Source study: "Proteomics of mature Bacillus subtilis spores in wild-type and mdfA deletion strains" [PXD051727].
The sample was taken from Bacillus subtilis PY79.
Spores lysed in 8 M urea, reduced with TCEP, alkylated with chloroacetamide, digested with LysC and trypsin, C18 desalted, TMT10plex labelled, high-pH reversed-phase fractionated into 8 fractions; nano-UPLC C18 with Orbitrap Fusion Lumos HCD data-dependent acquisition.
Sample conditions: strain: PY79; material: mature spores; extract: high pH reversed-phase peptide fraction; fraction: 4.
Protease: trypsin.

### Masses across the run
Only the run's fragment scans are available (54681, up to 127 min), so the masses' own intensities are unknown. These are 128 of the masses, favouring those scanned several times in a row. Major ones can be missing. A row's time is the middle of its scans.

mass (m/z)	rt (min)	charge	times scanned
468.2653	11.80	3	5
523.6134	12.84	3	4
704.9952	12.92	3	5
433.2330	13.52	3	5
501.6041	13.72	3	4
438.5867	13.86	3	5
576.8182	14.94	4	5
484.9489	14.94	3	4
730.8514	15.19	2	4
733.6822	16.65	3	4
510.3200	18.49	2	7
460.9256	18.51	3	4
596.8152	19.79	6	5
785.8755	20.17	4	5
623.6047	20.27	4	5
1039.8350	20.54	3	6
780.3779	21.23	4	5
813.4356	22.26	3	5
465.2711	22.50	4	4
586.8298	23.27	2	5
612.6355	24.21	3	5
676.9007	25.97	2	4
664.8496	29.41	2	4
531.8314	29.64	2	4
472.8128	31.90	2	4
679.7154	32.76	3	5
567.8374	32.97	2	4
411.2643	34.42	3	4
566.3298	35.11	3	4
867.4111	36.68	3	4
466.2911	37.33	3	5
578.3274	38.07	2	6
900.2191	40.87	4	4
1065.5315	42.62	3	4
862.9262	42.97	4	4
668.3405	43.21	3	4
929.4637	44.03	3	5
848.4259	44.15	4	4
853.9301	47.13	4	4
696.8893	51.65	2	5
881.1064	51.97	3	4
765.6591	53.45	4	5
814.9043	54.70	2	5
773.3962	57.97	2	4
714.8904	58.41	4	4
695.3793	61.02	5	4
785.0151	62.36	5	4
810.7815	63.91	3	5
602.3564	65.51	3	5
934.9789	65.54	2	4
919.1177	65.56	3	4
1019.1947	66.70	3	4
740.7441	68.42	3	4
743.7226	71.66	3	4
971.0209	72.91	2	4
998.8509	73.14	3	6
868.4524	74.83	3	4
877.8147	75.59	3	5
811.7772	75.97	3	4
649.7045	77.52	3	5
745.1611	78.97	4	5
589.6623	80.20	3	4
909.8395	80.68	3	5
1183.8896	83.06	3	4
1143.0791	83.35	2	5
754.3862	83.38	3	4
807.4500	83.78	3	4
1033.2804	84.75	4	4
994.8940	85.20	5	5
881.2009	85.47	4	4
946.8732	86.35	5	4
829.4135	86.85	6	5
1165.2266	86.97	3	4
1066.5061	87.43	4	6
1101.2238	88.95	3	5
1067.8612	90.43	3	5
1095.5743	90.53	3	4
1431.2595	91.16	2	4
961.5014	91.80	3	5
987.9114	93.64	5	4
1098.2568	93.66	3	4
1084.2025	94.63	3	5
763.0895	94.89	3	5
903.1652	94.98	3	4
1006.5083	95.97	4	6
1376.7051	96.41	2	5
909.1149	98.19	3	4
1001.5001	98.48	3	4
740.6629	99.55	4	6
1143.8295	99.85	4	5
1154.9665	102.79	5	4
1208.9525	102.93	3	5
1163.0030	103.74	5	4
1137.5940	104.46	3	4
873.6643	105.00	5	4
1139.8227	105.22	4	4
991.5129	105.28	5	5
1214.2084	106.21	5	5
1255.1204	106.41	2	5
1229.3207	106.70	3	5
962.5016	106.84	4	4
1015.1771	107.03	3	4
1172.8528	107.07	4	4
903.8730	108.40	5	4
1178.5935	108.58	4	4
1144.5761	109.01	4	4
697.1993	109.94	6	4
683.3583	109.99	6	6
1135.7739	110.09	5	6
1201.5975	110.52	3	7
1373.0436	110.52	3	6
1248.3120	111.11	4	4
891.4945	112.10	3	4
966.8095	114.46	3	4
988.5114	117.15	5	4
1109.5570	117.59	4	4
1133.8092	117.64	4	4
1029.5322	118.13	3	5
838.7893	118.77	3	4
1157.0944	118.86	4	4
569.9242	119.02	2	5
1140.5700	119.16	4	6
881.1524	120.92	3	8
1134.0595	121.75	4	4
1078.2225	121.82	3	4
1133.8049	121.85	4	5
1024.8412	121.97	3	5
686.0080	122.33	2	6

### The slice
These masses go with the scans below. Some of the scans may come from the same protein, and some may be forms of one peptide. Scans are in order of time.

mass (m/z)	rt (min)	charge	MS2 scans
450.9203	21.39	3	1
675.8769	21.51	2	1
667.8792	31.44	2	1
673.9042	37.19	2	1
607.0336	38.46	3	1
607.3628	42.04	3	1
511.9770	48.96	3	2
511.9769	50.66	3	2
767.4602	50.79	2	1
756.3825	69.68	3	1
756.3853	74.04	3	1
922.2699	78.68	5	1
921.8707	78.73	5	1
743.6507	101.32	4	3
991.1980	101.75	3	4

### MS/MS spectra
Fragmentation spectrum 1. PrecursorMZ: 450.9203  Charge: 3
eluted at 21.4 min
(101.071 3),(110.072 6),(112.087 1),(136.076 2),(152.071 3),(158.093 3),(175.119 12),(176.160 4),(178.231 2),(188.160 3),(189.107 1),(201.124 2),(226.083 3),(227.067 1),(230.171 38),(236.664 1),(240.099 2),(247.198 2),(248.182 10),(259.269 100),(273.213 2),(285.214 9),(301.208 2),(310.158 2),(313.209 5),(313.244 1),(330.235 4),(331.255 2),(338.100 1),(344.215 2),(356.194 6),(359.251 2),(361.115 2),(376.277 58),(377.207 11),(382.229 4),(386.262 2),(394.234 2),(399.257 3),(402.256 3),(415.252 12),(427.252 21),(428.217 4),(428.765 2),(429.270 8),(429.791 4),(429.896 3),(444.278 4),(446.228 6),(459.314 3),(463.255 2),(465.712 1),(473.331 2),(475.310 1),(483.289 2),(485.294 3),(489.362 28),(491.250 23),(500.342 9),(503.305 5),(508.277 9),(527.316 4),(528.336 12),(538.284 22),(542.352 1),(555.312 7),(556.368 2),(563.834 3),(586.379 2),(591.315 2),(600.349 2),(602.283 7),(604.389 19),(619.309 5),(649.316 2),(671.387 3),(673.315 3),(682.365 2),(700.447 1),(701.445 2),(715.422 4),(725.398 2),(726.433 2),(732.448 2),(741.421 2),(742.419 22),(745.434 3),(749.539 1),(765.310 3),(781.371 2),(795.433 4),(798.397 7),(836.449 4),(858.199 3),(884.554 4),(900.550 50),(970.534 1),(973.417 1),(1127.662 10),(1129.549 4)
Fragment matches:
376.277	y_1
489.362	y_2
604.389	y_3
732.448	y_4
377.207	b_1
491.250	b_2
619.309	b_3
359.251	y_1-NH3
586.379	y_3-H2O
715.422	y_4-NH3
427.252	b_2-CH4SO
555.312	b_3-CH4SO
602.283	b_3-NH3
798.397	b_5-CH4SO
463.255	a_2
591.315	a_3
101.071	Q immonium
230.171	cleaved tag
Possible identities:
1) (+229.16)-M(+15.99)NQQDIK(+229.16) | 99%
From: General stress protein 26 (ydaG, P80238)

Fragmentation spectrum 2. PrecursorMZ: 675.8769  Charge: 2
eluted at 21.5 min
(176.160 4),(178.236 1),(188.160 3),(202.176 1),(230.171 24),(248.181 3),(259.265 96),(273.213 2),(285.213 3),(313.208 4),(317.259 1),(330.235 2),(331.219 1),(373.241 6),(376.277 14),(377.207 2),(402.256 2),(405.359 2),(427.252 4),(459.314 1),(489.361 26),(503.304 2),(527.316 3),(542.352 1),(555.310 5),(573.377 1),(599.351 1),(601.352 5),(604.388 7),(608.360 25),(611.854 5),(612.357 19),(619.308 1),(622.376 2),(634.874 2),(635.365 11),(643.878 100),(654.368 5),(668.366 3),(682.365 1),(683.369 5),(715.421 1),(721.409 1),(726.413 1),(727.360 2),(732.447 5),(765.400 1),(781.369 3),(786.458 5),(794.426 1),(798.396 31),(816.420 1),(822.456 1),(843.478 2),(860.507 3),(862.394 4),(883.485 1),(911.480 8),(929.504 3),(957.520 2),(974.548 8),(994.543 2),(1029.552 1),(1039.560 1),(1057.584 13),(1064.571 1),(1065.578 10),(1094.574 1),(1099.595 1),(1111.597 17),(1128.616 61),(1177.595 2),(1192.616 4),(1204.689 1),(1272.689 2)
Same neutral mass as scan 1, at another charge and at about the same time. The peaks in common include scan 1's b_1, b_3, y_1, y_2, y_3 and y_4.
Fragment matches:
376.277	y_1
489.361	y_2
604.388	y_3
732.447	y_4
860.507	y_5
974.548	y_6
377.207	b_1
619.308	b_3
862.394	b_5
715.421	y_4-NH3
843.478	y_5-NH3
957.520	y_6-NH3
427.252	b_2-CH4SO
555.310	b_3-CH4SO
683.369	b_4-CH4SO
798.396	b_5-CH4SO
911.480	b_6-CH4SO
643.878	parent-CH4SO 2+
230.171	cleaved tag
Possible identities:
1) (+229.16)-M(+15.99)NQQDIK(+229.16) | 90%
From: General stress protein 26 (ydaG, P80238)

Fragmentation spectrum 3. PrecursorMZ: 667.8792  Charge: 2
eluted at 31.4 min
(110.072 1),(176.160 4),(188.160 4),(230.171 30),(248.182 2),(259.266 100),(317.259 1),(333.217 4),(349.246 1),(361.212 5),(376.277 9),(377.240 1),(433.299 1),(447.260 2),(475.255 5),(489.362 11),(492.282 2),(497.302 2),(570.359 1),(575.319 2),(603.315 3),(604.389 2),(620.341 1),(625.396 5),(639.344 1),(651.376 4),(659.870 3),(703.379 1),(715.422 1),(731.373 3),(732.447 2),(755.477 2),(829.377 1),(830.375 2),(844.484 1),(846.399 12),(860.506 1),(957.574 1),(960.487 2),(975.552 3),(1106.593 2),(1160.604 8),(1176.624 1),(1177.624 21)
Against scan 1, this peptide measures about 16.00 Da lighter. The peaks in common include scan 1's y_1, y_2, y_3 and y_4. Moved by the same mass: that scan's b_1 to 361.212, b_2 to 475.255, b_3 to 603.315.
Fragment matches:
376.277	y_1
489.362	y_2
604.389	y_3
732.447	y_4
860.506	y_5
361.212	b_1
475.255	b_2
603.315	b_3
731.373	b_4
846.399	b_5
715.422	y_4-NH3
829.377	b_5-NH3
333.217	a_1
447.260	a_2
575.319	a_3
703.379	a_4
230.171	cleaved tag
Possible identities:
1) (+229.16)-MNQQDIK(+229.16) | 99%
From: General stress protein 26 (ydaG, P80238)

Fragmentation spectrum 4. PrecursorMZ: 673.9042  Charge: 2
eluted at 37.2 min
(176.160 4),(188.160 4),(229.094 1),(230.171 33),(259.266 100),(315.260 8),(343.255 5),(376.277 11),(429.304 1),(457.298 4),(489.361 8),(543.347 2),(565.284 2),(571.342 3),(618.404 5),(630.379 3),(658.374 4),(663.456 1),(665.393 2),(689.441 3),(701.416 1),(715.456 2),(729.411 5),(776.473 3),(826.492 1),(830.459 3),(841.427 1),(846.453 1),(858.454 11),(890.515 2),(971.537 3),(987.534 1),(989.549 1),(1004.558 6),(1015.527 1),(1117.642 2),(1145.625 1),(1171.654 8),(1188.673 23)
Fragment matches:
376.277	y_1
489.361	y_2
618.404	y_3
689.441	y_4
776.473	y_5
890.515	y_6
1004.558	y_7
343.255	b_1
457.298	b_2
571.342	b_3
658.374	b_4
729.411	b_5
858.454	b_6
971.537	b_7
987.534	y_7-NH3
841.427	b_6-NH3
315.260	a_1
429.304	a_2
543.347	a_3
630.379	a_4
701.416	a_5
830.459	a_6
665.393	parent-NH3 2+
230.171	cleaved tag
Possible identities:
1) (+229.16)-INNSAELK(+229.16) | 99%
From: General stress protein 26 (ydaG, P80238)

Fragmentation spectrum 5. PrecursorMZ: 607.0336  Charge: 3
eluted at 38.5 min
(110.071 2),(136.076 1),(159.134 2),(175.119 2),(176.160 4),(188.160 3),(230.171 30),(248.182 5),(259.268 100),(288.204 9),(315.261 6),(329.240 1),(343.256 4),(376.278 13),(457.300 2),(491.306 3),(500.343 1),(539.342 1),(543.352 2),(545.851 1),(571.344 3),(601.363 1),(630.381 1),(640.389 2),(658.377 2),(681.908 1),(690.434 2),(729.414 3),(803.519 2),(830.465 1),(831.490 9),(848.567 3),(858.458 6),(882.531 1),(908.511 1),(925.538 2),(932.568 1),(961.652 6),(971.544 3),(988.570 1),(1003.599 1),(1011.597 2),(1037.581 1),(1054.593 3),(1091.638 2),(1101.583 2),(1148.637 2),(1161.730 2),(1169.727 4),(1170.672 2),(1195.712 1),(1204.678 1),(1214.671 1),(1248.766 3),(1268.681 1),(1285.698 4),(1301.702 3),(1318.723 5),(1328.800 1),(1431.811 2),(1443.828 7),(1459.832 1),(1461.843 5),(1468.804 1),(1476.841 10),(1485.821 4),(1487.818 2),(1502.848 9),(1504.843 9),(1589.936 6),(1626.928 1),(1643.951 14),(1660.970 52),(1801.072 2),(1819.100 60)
Compared with scan 4, this peptide measures about 472.29 Da heavier. Recurring here: scan 4's b_1, b_2, b_3, b_4, b_5, b_6, b_7 and y_1. Moved by the same mass: scan 4's y_2 to 961.652 (y_4 here), y_4 to 1161.730 (y_6 here), y_5 to 1248.766 (y_7 here), y_7 to 1476.841 (y_9 here).
Fragment matches:
376.278	y_1
491.306	y_2
848.567	y_3
961.652	y_4
545.851	y_5 2+
1161.730	y_6
1248.766	y_7
681.908	y_8 2+
1476.841	y_9
343.256	b_1
457.300	b_2
571.344	b_3
658.377	b_4
729.414	b_5
858.458	b_6
971.544	b_7
1328.800	b_8
1443.828	b_9
1459.832	y_9-NH3
315.261	a_1
543.352	a_3
630.381	a_4
830.465	a_6
601.363	parent-NH3 3+
1819.100	parent
230.171	cleaved tag
Possible identities:
1) (+229.16)-INNSAELK(+229.16)DK(+229.16) | 99%
From: General stress protein 26 (ydaG, P80238)

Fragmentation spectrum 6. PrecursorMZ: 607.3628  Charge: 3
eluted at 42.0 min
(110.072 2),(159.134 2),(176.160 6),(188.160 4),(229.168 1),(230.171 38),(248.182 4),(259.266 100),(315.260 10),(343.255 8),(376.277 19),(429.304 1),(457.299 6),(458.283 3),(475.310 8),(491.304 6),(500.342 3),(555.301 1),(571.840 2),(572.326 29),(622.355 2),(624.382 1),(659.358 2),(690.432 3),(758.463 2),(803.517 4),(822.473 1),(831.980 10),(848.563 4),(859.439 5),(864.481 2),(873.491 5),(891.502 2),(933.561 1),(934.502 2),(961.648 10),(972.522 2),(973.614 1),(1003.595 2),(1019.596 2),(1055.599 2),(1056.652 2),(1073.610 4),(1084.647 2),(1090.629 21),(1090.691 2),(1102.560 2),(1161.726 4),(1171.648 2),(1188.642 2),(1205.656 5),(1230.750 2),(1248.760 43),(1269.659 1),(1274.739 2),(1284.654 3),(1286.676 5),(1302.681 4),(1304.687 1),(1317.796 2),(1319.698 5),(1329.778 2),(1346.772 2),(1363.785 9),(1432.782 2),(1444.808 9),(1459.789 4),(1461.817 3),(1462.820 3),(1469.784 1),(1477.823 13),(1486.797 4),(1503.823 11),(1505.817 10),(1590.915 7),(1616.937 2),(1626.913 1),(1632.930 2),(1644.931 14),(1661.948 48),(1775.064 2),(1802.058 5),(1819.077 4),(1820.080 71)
Compared with scan 5, this peptide measures about 0.99 Da heavier. The peaks in common include that scan's b_1, b_2, y_1, y_2, y_3, y_4, y_6 and y_7. Shifted by that mass: scan 5's b_3 to 572.326, b_4 to 659.358, b_6 to 859.439, b_7 to 972.522, b_8 to 1329.778.
Fragment matches:
376.277	y_1
491.304	y_2
848.563	y_3
961.648	y_4
1090.691	y_5
1161.726	y_6
1248.760	y_7
1363.785	y_8
1477.823	y_9
343.255	b_1
457.299	b_2
572.326	b_3
659.358	b_4
859.439	b_6
972.522	b_7
1329.778	b_8
1444.808	b_9
1230.750	y_7-H2O
1346.772	y_8-NH3
555.301	b_3-NH3
315.260	a_1
429.304	a_2
1820.080	parent
230.171	cleaved tag
Possible identities:
1) (+229.16)-INN(+0.98)SAELK(+229.16)DK(+229.16) | 95%
From: General stress protein 26 (ydaG, P80238)

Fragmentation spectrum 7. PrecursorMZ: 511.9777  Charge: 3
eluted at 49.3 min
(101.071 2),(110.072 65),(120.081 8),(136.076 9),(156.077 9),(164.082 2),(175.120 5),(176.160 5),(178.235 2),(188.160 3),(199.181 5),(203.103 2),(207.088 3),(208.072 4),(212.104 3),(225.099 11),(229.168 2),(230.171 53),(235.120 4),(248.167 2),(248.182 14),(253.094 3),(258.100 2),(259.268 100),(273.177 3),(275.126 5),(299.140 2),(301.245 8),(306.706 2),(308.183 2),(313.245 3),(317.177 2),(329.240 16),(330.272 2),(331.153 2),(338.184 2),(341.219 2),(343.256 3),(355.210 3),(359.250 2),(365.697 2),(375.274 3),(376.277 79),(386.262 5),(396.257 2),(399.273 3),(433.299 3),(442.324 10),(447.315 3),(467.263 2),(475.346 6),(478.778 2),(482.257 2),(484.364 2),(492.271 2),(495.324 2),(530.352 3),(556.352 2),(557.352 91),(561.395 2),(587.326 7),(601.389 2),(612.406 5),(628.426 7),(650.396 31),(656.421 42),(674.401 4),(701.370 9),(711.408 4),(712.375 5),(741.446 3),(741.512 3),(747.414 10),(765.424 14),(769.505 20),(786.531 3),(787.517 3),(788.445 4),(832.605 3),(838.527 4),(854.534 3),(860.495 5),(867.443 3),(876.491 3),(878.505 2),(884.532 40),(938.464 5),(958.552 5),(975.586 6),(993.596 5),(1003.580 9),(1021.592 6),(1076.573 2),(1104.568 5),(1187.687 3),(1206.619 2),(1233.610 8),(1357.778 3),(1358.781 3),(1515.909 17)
Fragment matches:
376.277	y_1
650.396	y_3
765.424	y_4
878.505	y_5
329.240	b_1
442.324	b_2
557.352	b_3
656.421	b_4
769.505	b_5
884.532	b_6
1021.592	b_7
359.250	y_1-NH3
495.324	y_2-H2O
747.414	y_4-H2O
860.495	y_5-H2O
1187.687	y_8-H2O
1003.580	b_7-H2O
301.245	a_1
628.426	a_4
741.512	a_5
993.596	a_7
225.099	int. DH-CO
253.094	int. DH
275.126	int. HH
110.072	H immonium
230.171	cleaved tag
Possible identities:
1) (+229.16)-VLDVLDHHK(+229.16) | 99%
From: General stress protein 26 (ydaG, P80238)

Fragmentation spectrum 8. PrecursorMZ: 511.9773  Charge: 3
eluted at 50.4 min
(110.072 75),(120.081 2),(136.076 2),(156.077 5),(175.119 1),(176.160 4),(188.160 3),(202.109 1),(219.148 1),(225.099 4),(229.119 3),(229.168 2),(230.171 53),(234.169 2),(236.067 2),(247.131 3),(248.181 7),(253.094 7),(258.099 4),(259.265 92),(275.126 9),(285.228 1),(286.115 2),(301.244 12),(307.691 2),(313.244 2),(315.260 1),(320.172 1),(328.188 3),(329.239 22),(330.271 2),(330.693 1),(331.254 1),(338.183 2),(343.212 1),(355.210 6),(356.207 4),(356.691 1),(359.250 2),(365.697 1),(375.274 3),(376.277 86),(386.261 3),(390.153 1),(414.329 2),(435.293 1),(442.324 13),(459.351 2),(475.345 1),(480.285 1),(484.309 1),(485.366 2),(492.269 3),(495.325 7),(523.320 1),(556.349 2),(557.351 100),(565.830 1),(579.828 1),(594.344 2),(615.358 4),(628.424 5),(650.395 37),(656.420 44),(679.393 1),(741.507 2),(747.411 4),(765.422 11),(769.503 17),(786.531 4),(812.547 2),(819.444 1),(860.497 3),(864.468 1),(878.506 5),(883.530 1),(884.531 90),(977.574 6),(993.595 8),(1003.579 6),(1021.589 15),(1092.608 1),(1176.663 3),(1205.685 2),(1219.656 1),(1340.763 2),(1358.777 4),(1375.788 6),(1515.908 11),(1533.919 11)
The same precursor as scan 7. Recurring here: scan 7's b_4, b_5, b_6, b_7, y_1, y_3, y_4 and y_5.
Fragment matches:
376.277	y_1
650.395	y_3
765.422	y_4
878.506	y_5
977.574	y_6
1092.608	y_7
1205.685	y_8
329.239	b_1
442.324	b_2
557.351	b_3
656.420	b_4
769.503	b_5
884.531	b_6
1021.589	b_7
579.828	b_8 2+
359.250	y_1-NH3
495.325	y_2-H2O
747.411	y_4-H2O
860.497	y_5-H2O
480.285	y_6-H2O 2+
594.344	y_8-H2O 2+
1003.579	b_7-H2O
301.244	a_1
414.329	a_2
628.424	a_4
741.507	a_5
993.595	a_7
1533.919	parent
225.099	int. DH-CO
229.119	int. LD
247.131	int. HH-CO
253.094	int. DH
275.126	int. HH
328.188	int. LDV
390.153	int. DHH
110.072	H immonium
230.171	cleaved tag
Possible identities:
1) (+229.16)-VLDVLDHHK(+229.16) | 99%
From: General stress protein 26 (ydaG, P80238)

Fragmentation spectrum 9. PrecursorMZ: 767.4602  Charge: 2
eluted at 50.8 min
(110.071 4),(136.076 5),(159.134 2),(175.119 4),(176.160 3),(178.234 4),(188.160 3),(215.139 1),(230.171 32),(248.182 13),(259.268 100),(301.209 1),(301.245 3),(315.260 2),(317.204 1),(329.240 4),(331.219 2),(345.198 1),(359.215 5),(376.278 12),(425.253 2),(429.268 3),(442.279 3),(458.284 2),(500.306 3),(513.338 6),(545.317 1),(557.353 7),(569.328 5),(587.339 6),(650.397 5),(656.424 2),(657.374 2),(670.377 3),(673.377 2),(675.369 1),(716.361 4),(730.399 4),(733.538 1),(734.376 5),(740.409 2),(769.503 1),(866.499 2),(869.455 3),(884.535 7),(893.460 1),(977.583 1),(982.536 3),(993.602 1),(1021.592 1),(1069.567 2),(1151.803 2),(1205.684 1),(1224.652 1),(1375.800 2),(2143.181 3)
Same neutral mass as scan 8, in a different charge state and at about the same time. Recurring here: that scan's b_4, b_5, b_6, b_7, y_1, y_3, y_6 and y_8.
Fragment matches:
376.278	y_1
513.338	y_2
650.397	y_3
977.583	y_6
1205.684	y_8
329.240	b_1
557.353	b_3
656.424	b_4
769.503	b_5
884.535	b_6
1021.592	b_7
301.245	a_1
993.602	a_7
110.071	H immonium
230.171	cleaved tag
Possible identities:
1) (+229.16)-VLDVLDHHK(+229.16) | 99%
From: General stress protein 26 (ydaG, P80238)
Likely co-fragmented peptide: (+229.16)-EVSQGYEC(+57.02)GITIK(+229.16)K(+229.16) (3+, m/z 767.10): b_2 458.284, b_3 545.317, b_4 673.377, b_5 730.399, y_2 733.538, b_6 893.460

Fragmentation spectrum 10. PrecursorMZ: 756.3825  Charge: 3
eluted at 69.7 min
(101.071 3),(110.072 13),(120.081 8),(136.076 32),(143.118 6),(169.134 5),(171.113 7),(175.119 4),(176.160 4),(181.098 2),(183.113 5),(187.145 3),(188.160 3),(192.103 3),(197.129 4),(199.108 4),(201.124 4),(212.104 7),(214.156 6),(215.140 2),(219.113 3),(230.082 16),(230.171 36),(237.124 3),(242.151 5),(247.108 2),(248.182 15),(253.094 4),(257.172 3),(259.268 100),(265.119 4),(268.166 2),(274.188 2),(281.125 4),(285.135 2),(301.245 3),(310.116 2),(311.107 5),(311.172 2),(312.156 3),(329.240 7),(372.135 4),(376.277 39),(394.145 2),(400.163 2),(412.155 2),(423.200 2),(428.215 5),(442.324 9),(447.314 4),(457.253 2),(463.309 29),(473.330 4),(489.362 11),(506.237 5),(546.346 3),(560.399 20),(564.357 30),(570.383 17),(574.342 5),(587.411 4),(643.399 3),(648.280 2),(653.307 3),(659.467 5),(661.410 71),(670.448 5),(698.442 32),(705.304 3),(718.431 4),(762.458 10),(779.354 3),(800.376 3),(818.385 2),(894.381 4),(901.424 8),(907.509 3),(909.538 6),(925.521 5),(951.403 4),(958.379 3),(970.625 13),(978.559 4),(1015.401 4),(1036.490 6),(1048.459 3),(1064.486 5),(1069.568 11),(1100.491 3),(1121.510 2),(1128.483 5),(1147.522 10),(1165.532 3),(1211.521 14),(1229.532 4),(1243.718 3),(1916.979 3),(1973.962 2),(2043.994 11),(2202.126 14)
Fragment matches:
376.277	y_1
463.309	y_2
564.357	y_3
661.410	y_4
762.458	y_5
925.521	y_6
311.107	b_2
412.155	b_3
958.379	b_7
1015.401	b_8
1128.483	b_9
1229.532	b_10
546.346	y_3-H2O
643.399	y_4-H2O
907.509	y_6-H2O
247.108	b_2-CH4SO
394.145	b_3-H2O
779.354	b_6-CH4SO
894.381	b_7-CH4SO
951.403	b_8-CH4SO
1064.486	b_9-CH4SO
1165.532	b_10-CH4SO
1211.521	b_10-H2O
1100.491	a_9
310.116	int. HDG
400.163	int. FHD
423.200	int. HDGL
110.072	H immonium
120.081	F immonium
136.076	Y immonium
230.171	cleaved tag
Possible identities:
1) YM(+15.99)TFFHDGLTIYTPTSK(+229.16) | 99%
From: General stress protein 26 (ydaG, P80238)

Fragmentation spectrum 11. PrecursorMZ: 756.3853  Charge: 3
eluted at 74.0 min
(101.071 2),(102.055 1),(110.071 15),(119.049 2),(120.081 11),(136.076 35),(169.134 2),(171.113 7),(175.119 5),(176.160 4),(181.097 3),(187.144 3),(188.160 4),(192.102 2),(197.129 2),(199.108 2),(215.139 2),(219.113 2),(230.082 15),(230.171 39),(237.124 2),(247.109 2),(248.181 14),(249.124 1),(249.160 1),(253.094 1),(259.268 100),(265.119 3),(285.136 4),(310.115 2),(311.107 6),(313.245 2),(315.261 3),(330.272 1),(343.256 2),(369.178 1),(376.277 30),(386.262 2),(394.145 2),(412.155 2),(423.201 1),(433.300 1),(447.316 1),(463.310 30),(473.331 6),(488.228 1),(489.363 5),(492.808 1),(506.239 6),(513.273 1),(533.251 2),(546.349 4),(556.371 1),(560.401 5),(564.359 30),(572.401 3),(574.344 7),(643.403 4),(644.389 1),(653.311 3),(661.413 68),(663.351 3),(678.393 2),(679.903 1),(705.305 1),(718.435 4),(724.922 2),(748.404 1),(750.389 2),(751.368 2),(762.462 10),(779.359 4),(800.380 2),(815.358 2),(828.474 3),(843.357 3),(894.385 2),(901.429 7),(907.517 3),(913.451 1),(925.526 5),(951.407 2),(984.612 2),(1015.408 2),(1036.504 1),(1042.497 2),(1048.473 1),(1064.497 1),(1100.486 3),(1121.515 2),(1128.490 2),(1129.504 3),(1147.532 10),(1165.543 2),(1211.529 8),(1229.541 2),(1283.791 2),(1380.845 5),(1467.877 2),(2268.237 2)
The same precursor as scan 10, but 4 min later. The peaks in common include scan 10's b_9, b_10, y_1, y_2, y_3, y_4, y_5 and y_6.
Fragment matches:
376.277	y_1
463.310	y_2
564.359	y_3
661.413	y_4
762.462	y_5
925.526	y_6
311.107	b_2
412.155	b_3
843.357	b_6
1015.408	b_8
1128.490	b_9
1229.541	b_10
546.349	y_3-H2O
643.403	y_4-H2O
644.389	y_4-NH3
907.517	y_6-H2O
247.109	b_2-CH4SO
394.145	b_3-H2O
779.359	b_6-CH4SO
894.385	b_7-CH4SO
951.407	b_8-CH4SO
1064.497	b_9-CH4SO
1165.543	b_10-CH4SO
1211.529	b_10-H2O
815.358	a_6
750.389	parent-H2O 3+
171.113	int. GL
181.097	int. TP-H2O
187.144	int. LT-CO
197.129	int. LT-H2O
199.108	int. TP
215.139	int. LT
237.124	int. YT-CO
249.124	int. TF
253.094	int. HD
265.119	int. YT
285.136	int. FH
310.115	int. HDG
423.201	int. HDGL
533.251	int. TFFH
110.071	H immonium
120.081	F immonium
136.076	Y immonium
230.171	cleaved tag
Possible identities:
1) YM(+15.99)TFFHDGLTIYTPTSK(+229.16) | 99%
From: General stress protein 26 (ydaG, P80238)

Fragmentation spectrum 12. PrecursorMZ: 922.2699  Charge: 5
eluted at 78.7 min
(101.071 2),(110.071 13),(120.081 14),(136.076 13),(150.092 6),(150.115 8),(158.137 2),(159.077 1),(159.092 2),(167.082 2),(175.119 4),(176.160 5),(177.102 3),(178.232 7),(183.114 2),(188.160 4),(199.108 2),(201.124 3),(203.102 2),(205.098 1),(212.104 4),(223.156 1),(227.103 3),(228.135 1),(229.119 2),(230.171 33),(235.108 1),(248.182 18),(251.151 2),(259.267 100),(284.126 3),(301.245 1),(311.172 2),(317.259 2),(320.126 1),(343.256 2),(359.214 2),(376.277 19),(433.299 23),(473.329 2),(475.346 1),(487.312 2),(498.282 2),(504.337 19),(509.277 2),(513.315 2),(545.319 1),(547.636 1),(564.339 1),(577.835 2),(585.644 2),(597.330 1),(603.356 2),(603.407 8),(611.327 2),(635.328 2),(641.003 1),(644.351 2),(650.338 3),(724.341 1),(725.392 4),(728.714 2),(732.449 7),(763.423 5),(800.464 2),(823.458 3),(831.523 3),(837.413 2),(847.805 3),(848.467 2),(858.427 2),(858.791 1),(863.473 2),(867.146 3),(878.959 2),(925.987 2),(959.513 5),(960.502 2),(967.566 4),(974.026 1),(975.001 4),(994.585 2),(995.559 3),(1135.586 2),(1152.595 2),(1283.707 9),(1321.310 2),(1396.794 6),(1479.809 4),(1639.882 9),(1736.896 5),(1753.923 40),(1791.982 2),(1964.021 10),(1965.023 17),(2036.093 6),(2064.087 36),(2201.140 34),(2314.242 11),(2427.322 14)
Fragment matches:
376.277	y_1
433.299	y_2
504.337	y_3
603.407	y_4
732.449	y_5
831.523	y_6
994.585	y_7
359.214	b_1
597.330	b_3
513.315	b_5 2+
577.835	b_6 2+
1283.707	b_7
1396.794	b_8
763.423	b_9 2+
1639.882	b_10
1753.923	b_11
925.987	b_12 2+
1965.023	b_13
2064.087	b_14
2201.140	b_15
2314.242	b_16
2427.322	b_17
487.312	y_3-NH3
1736.896	b_11-NH3
2036.093	a_14
177.102	int. GF-CO
201.124	int. VE-CO
205.098	int. GF
212.104	int. NP
223.156	int. HI-CO
228.135	int. VAG
229.119	int. VE
235.108	int. AY
251.151	int. HI
311.172	int. PNV
320.126	int. FGD
110.071	H immonium
120.081	F immonium
136.076	Y immonium
230.171	cleaved tag
Possible identities:
1) (+229.16)-ETHK(+229.16)AEEIENNPNVHILLGYDC(+57.02)EGFGDAYVEVAGK(+229.16) picked at isotope +2 | 99%
From: General stress protein 26 (ydaG, P80238)

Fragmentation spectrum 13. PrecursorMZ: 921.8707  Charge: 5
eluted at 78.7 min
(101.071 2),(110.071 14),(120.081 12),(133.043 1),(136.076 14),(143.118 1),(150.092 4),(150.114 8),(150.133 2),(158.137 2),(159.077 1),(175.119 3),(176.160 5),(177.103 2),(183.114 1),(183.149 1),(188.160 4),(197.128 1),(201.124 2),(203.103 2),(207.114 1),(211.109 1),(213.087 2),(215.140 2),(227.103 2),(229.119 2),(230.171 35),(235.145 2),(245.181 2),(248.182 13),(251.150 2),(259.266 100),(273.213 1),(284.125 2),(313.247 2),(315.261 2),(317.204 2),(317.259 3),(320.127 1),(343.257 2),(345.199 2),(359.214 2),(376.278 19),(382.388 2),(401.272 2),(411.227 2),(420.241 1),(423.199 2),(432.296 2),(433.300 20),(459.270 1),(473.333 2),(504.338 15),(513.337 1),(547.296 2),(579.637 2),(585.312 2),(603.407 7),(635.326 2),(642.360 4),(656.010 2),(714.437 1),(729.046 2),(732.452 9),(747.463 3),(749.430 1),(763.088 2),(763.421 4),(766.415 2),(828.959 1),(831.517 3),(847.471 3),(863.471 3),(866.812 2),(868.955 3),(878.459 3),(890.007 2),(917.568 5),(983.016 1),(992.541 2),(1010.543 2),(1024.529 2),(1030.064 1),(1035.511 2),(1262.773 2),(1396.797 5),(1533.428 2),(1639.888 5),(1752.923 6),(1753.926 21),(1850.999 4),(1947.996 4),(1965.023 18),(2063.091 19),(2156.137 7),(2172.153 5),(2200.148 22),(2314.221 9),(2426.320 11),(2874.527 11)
Fragment matches:
376.278	y_1
433.300	y_2
504.338	y_3
603.407	y_4
732.452	y_5
831.517	y_6
359.214	b_1
642.360	b_7 2+
1396.797	b_8
763.421	b_9 2+
1639.888	b_10
547.296	b_10 3+
1753.926	b_11
585.312	b_11 3+
1850.999	b_12
1965.023	b_13
983.016	b_13 2+
2314.221	b_16
847.471	b_18 3+
714.437	y_5-H2O
868.955	b_11-NH3 2+
1947.996	b_13-NH3
320.127	int. FGD
110.071	H immonium
120.081	F immonium
133.043	C(cam) immonium
136.076	Y immonium
230.171	cleaved tag
Possible identities:
1) (+229.16)-ETHK(+229.16)AEEIENNPNVHILLGYDC(+57.02)EGFGDAYVEVAGK(+229.16) | 90%
From: General stress protein 26 (ydaG, P80238)

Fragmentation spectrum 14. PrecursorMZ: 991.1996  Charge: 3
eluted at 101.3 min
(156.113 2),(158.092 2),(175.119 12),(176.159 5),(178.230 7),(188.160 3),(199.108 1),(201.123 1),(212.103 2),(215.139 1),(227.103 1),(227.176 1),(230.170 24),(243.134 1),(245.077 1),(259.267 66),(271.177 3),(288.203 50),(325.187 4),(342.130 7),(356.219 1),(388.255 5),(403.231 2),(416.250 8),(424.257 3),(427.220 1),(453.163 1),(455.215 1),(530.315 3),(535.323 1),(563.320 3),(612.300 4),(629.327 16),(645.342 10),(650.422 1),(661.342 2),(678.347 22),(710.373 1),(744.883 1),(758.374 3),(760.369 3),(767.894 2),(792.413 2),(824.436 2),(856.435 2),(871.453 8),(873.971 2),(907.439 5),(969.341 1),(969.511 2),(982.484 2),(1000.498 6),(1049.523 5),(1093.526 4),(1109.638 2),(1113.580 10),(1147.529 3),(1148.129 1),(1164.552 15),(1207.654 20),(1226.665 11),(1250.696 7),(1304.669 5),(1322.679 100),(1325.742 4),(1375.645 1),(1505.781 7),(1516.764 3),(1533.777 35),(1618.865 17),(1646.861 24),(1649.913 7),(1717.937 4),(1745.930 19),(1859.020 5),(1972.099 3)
Fragment matches:
175.119	y_1
288.203	y_2
403.231	y_3
629.327	y_5
758.374	y_6
871.453	y_7
1000.498	y_8
1113.580	y_9
1226.665	y_10
1325.742	y_11
1649.913	y_14
416.250	b_1
563.320	b_2
678.347	b_3
1207.654	b_6
1322.679	b_7
710.373	b_8 2+
1533.777	b_9
1646.861	b_10
1745.930	b_11
1859.020	b_12
1972.099	b_13
158.092	y_1-NH3
271.177	y_2-NH3
612.300	y_5-NH3
982.484	y_8-H2O
873.971	y_15-H2O 2+
1304.669	b_7-H2O
1516.764	b_9-NH3
388.255	a_1
535.323	a_2
1505.781	a_9
1618.865	a_10
1717.937	a_11
199.108	int. EP-CO
212.103	int. PN
215.139	int. LE-CO
227.103	int. EP
227.176	int. IL
243.134	int. LE
245.077	int. ED
325.187	int. PNL
342.130	int. PED
356.219	int. ILE
424.257	int. PNLV
455.215	int. PEDI
530.315	int. DGK(+229.16)
645.342	int. DGK(+229.16)D
650.422	int. PNLVIL
230.170	cleaved tag
Possible identities:
1) (+229.16)-WFDGK(+229.16)DDPNLVILEIEPEDIR | 99%
From: General stress protein 26 (ydaG, P80238)

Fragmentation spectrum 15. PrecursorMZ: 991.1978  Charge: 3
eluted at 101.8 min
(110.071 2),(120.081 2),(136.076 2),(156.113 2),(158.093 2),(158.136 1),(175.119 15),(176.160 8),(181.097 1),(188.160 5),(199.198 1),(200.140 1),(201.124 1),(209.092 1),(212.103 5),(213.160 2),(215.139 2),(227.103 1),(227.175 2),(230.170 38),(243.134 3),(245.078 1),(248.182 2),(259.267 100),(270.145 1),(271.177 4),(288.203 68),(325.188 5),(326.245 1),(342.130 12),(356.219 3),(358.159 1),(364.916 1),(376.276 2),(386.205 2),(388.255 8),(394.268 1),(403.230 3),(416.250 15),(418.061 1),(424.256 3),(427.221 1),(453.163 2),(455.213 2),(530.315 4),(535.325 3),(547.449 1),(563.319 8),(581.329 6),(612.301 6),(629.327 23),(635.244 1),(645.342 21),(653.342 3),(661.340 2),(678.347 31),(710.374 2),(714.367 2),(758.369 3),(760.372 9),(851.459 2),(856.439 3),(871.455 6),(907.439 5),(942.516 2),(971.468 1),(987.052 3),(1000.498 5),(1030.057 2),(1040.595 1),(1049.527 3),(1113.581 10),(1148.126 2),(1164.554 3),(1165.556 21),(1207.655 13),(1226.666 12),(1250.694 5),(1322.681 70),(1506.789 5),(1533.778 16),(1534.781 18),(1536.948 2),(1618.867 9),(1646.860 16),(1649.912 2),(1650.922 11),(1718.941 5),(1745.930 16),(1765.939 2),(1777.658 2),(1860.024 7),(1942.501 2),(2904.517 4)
The same precursor as scan 14. Shared peaks include that scan's y_3, y_5, y_6, y_7, y_8, y_9, y_10 and y_14.
Fragment matches:
175.119	y_1
288.203	y_2
403.230	y_3
629.327	y_5
758.369	y_6
871.455	y_7
1000.498	y_8
1113.581	y_9
1226.666	y_10
1649.912	y_14
416.250	b_1
563.319	b_2
678.347	b_3
1207.655	b_6
1322.681	b_7
710.374	b_8 2+
1533.778	b_9
1646.860	b_10
1745.930	b_11
158.093	y_1-NH3
271.177	y_2-NH3
386.205	y_3-NH3
612.301	y_5-NH3
427.221	y_7-H2O 2+
388.255	a_1
535.325	a_2
1618.867	a_10
209.092	int. EP-H2O
212.103	int. PN
213.160	int. LV
215.139	int. LE-CO
227.103	int. EP
227.175	int. IL
243.134	int. LE
245.078	int. ED
325.188	int. PNL
326.245	int. LVI
342.130	int. PED
356.219	int. ILE
358.159	int. EDI
424.256	int. PNLV
455.213	int. PEDI
530.315	int. DGK(+229.16)
645.342	int. DGK(+229.16)D
120.081	F immonium
230.170	cleaved tag
1534.781	b_9 isotope
Possible identities:
1) (+229.16)-WFDGK(+229.16)DDPNLVILEIEPEDIR | 99%
From: General stress protein 26 (ydaG, P80238)

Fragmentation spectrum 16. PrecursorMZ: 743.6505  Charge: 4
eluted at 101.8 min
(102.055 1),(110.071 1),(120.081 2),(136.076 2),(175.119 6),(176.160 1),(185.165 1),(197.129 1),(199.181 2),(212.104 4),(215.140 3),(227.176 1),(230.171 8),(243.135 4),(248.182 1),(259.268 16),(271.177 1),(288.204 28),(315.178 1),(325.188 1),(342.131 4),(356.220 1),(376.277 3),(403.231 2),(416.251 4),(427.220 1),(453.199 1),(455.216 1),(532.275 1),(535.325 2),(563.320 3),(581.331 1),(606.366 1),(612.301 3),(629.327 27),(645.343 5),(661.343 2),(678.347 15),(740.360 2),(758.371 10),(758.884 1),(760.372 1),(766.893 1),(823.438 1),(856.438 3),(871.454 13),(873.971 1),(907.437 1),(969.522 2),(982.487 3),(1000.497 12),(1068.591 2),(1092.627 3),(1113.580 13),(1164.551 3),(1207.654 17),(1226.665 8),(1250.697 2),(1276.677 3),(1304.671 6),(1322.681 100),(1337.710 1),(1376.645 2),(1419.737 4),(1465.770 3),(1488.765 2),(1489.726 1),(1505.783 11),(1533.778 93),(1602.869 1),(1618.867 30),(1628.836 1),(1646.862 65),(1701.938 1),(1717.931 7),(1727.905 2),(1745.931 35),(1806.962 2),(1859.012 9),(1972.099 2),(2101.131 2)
The same neutral mass as scan 15, at another charge and at about the same time. The peaks in common include that scan's y_2, y_3, y_5, y_6, y_7, y_8, y_9 and y_10.
Fragment matches:
175.119	y_1
288.204	y_2
403.231	y_3
532.275	y_4
629.327	y_5
758.371	y_6
871.454	y_7
1000.497	y_8
1113.580	y_9
1226.665	y_10
416.251	b_1
563.320	b_2
678.347	b_3
1092.627	b_5
1207.654	b_6
1322.681	b_7
1419.737	b_8
1533.778	b_9
1646.862	b_10
1745.931	b_11
1859.012	b_12
1972.099	b_13
2101.131	b_14
271.177	y_2-NH3
612.301	y_5-NH3
740.360	y_6-H2O
982.487	y_8-H2O
873.971	y_15-H2O 2+
1304.671	b_7-H2O
758.884	b_9-NH3 2+
1727.905	b_11-H2O
1276.677	b_18-NH3 2+
535.325	a_2
1505.783	a_9
1618.867	a_10
1717.931	a_11
199.181	int. IL-CO
212.104	int. PN
215.140	int. LE-CO
227.176	int. IL
243.135	int. LE
325.188	int. PNL
342.131	int. PED
356.220	int. ILE
455.216	int. PEDI
645.343	int. DGK(+229.16)D
102.055	E immonium
120.081	F immonium
230.171	cleaved tag
Possible identities:
1) (+229.16)-WFDGK(+229.16)DDPNLVILEIEPEDIR | 99%
From: General stress protein 26 (ydaG, P80238)

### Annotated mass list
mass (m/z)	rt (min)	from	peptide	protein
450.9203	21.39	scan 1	(+229.16)-M(+15.99)NQQDIK(+229.16)	ydaG
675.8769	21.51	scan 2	(+229.16)-M(+15.99)NQQDIK(+229.16)	ydaG
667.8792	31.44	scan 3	(+229.16)-MNQQDIK(+229.16)	ydaG
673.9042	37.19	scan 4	(+229.16)-INNSAELK(+229.16)	ydaG
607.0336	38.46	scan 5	(+229.16)-INNSAELK(+229.16)DK(+229.16)	ydaG
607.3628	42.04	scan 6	(+229.16)-INN(+0.98)SAELK(+229.16)DK(+229.16)	ydaG
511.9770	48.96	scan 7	(+229.16)-VLDVLDHHK(+229.16)	ydaG
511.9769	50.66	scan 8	(+229.16)-VLDVLDHHK(+229.16)	ydaG
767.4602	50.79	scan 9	(+229.16)-VLDVLDHHK(+229.16)	ydaG
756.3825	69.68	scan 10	YM(+15.99)TFFHDGLTIYTPTSK(+229.16)	ydaG
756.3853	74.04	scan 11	YM(+15.99)TFFHDGLTIYTPTSK(+229.16)	ydaG
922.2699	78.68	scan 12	(+229.16)-ETHK(+229.16)AEEIENNPNVHILLGYDC(+57.02)EGFGDAYVEVAGK(+229.16) picked at isotope +2	ydaG
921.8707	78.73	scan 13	(+229.16)-ETHK(+229.16)AEEIENNPNVHILLGYDC(+57.02)EGFGDAYVEVAGK(+229.16)	ydaG
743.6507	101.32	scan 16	(+229.16)-WFDGK(+229.16)DDPNLVILEIEPEDIR	ydaG
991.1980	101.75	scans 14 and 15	(+229.16)-WFDGK(+229.16)DDPNLVILEIEPEDIR	ydaG

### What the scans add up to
- Scans 1, 2, 3, 4, 5, 6, 7, 8, 9, 10, 11, 12, 13, 14, 15 and 16: 7 peptides of General stress protein 26 (ydaG, P80238). These scans cover residues 1-7, 10-18, 34-85, 88-97 and 106-126 of its 140 residues.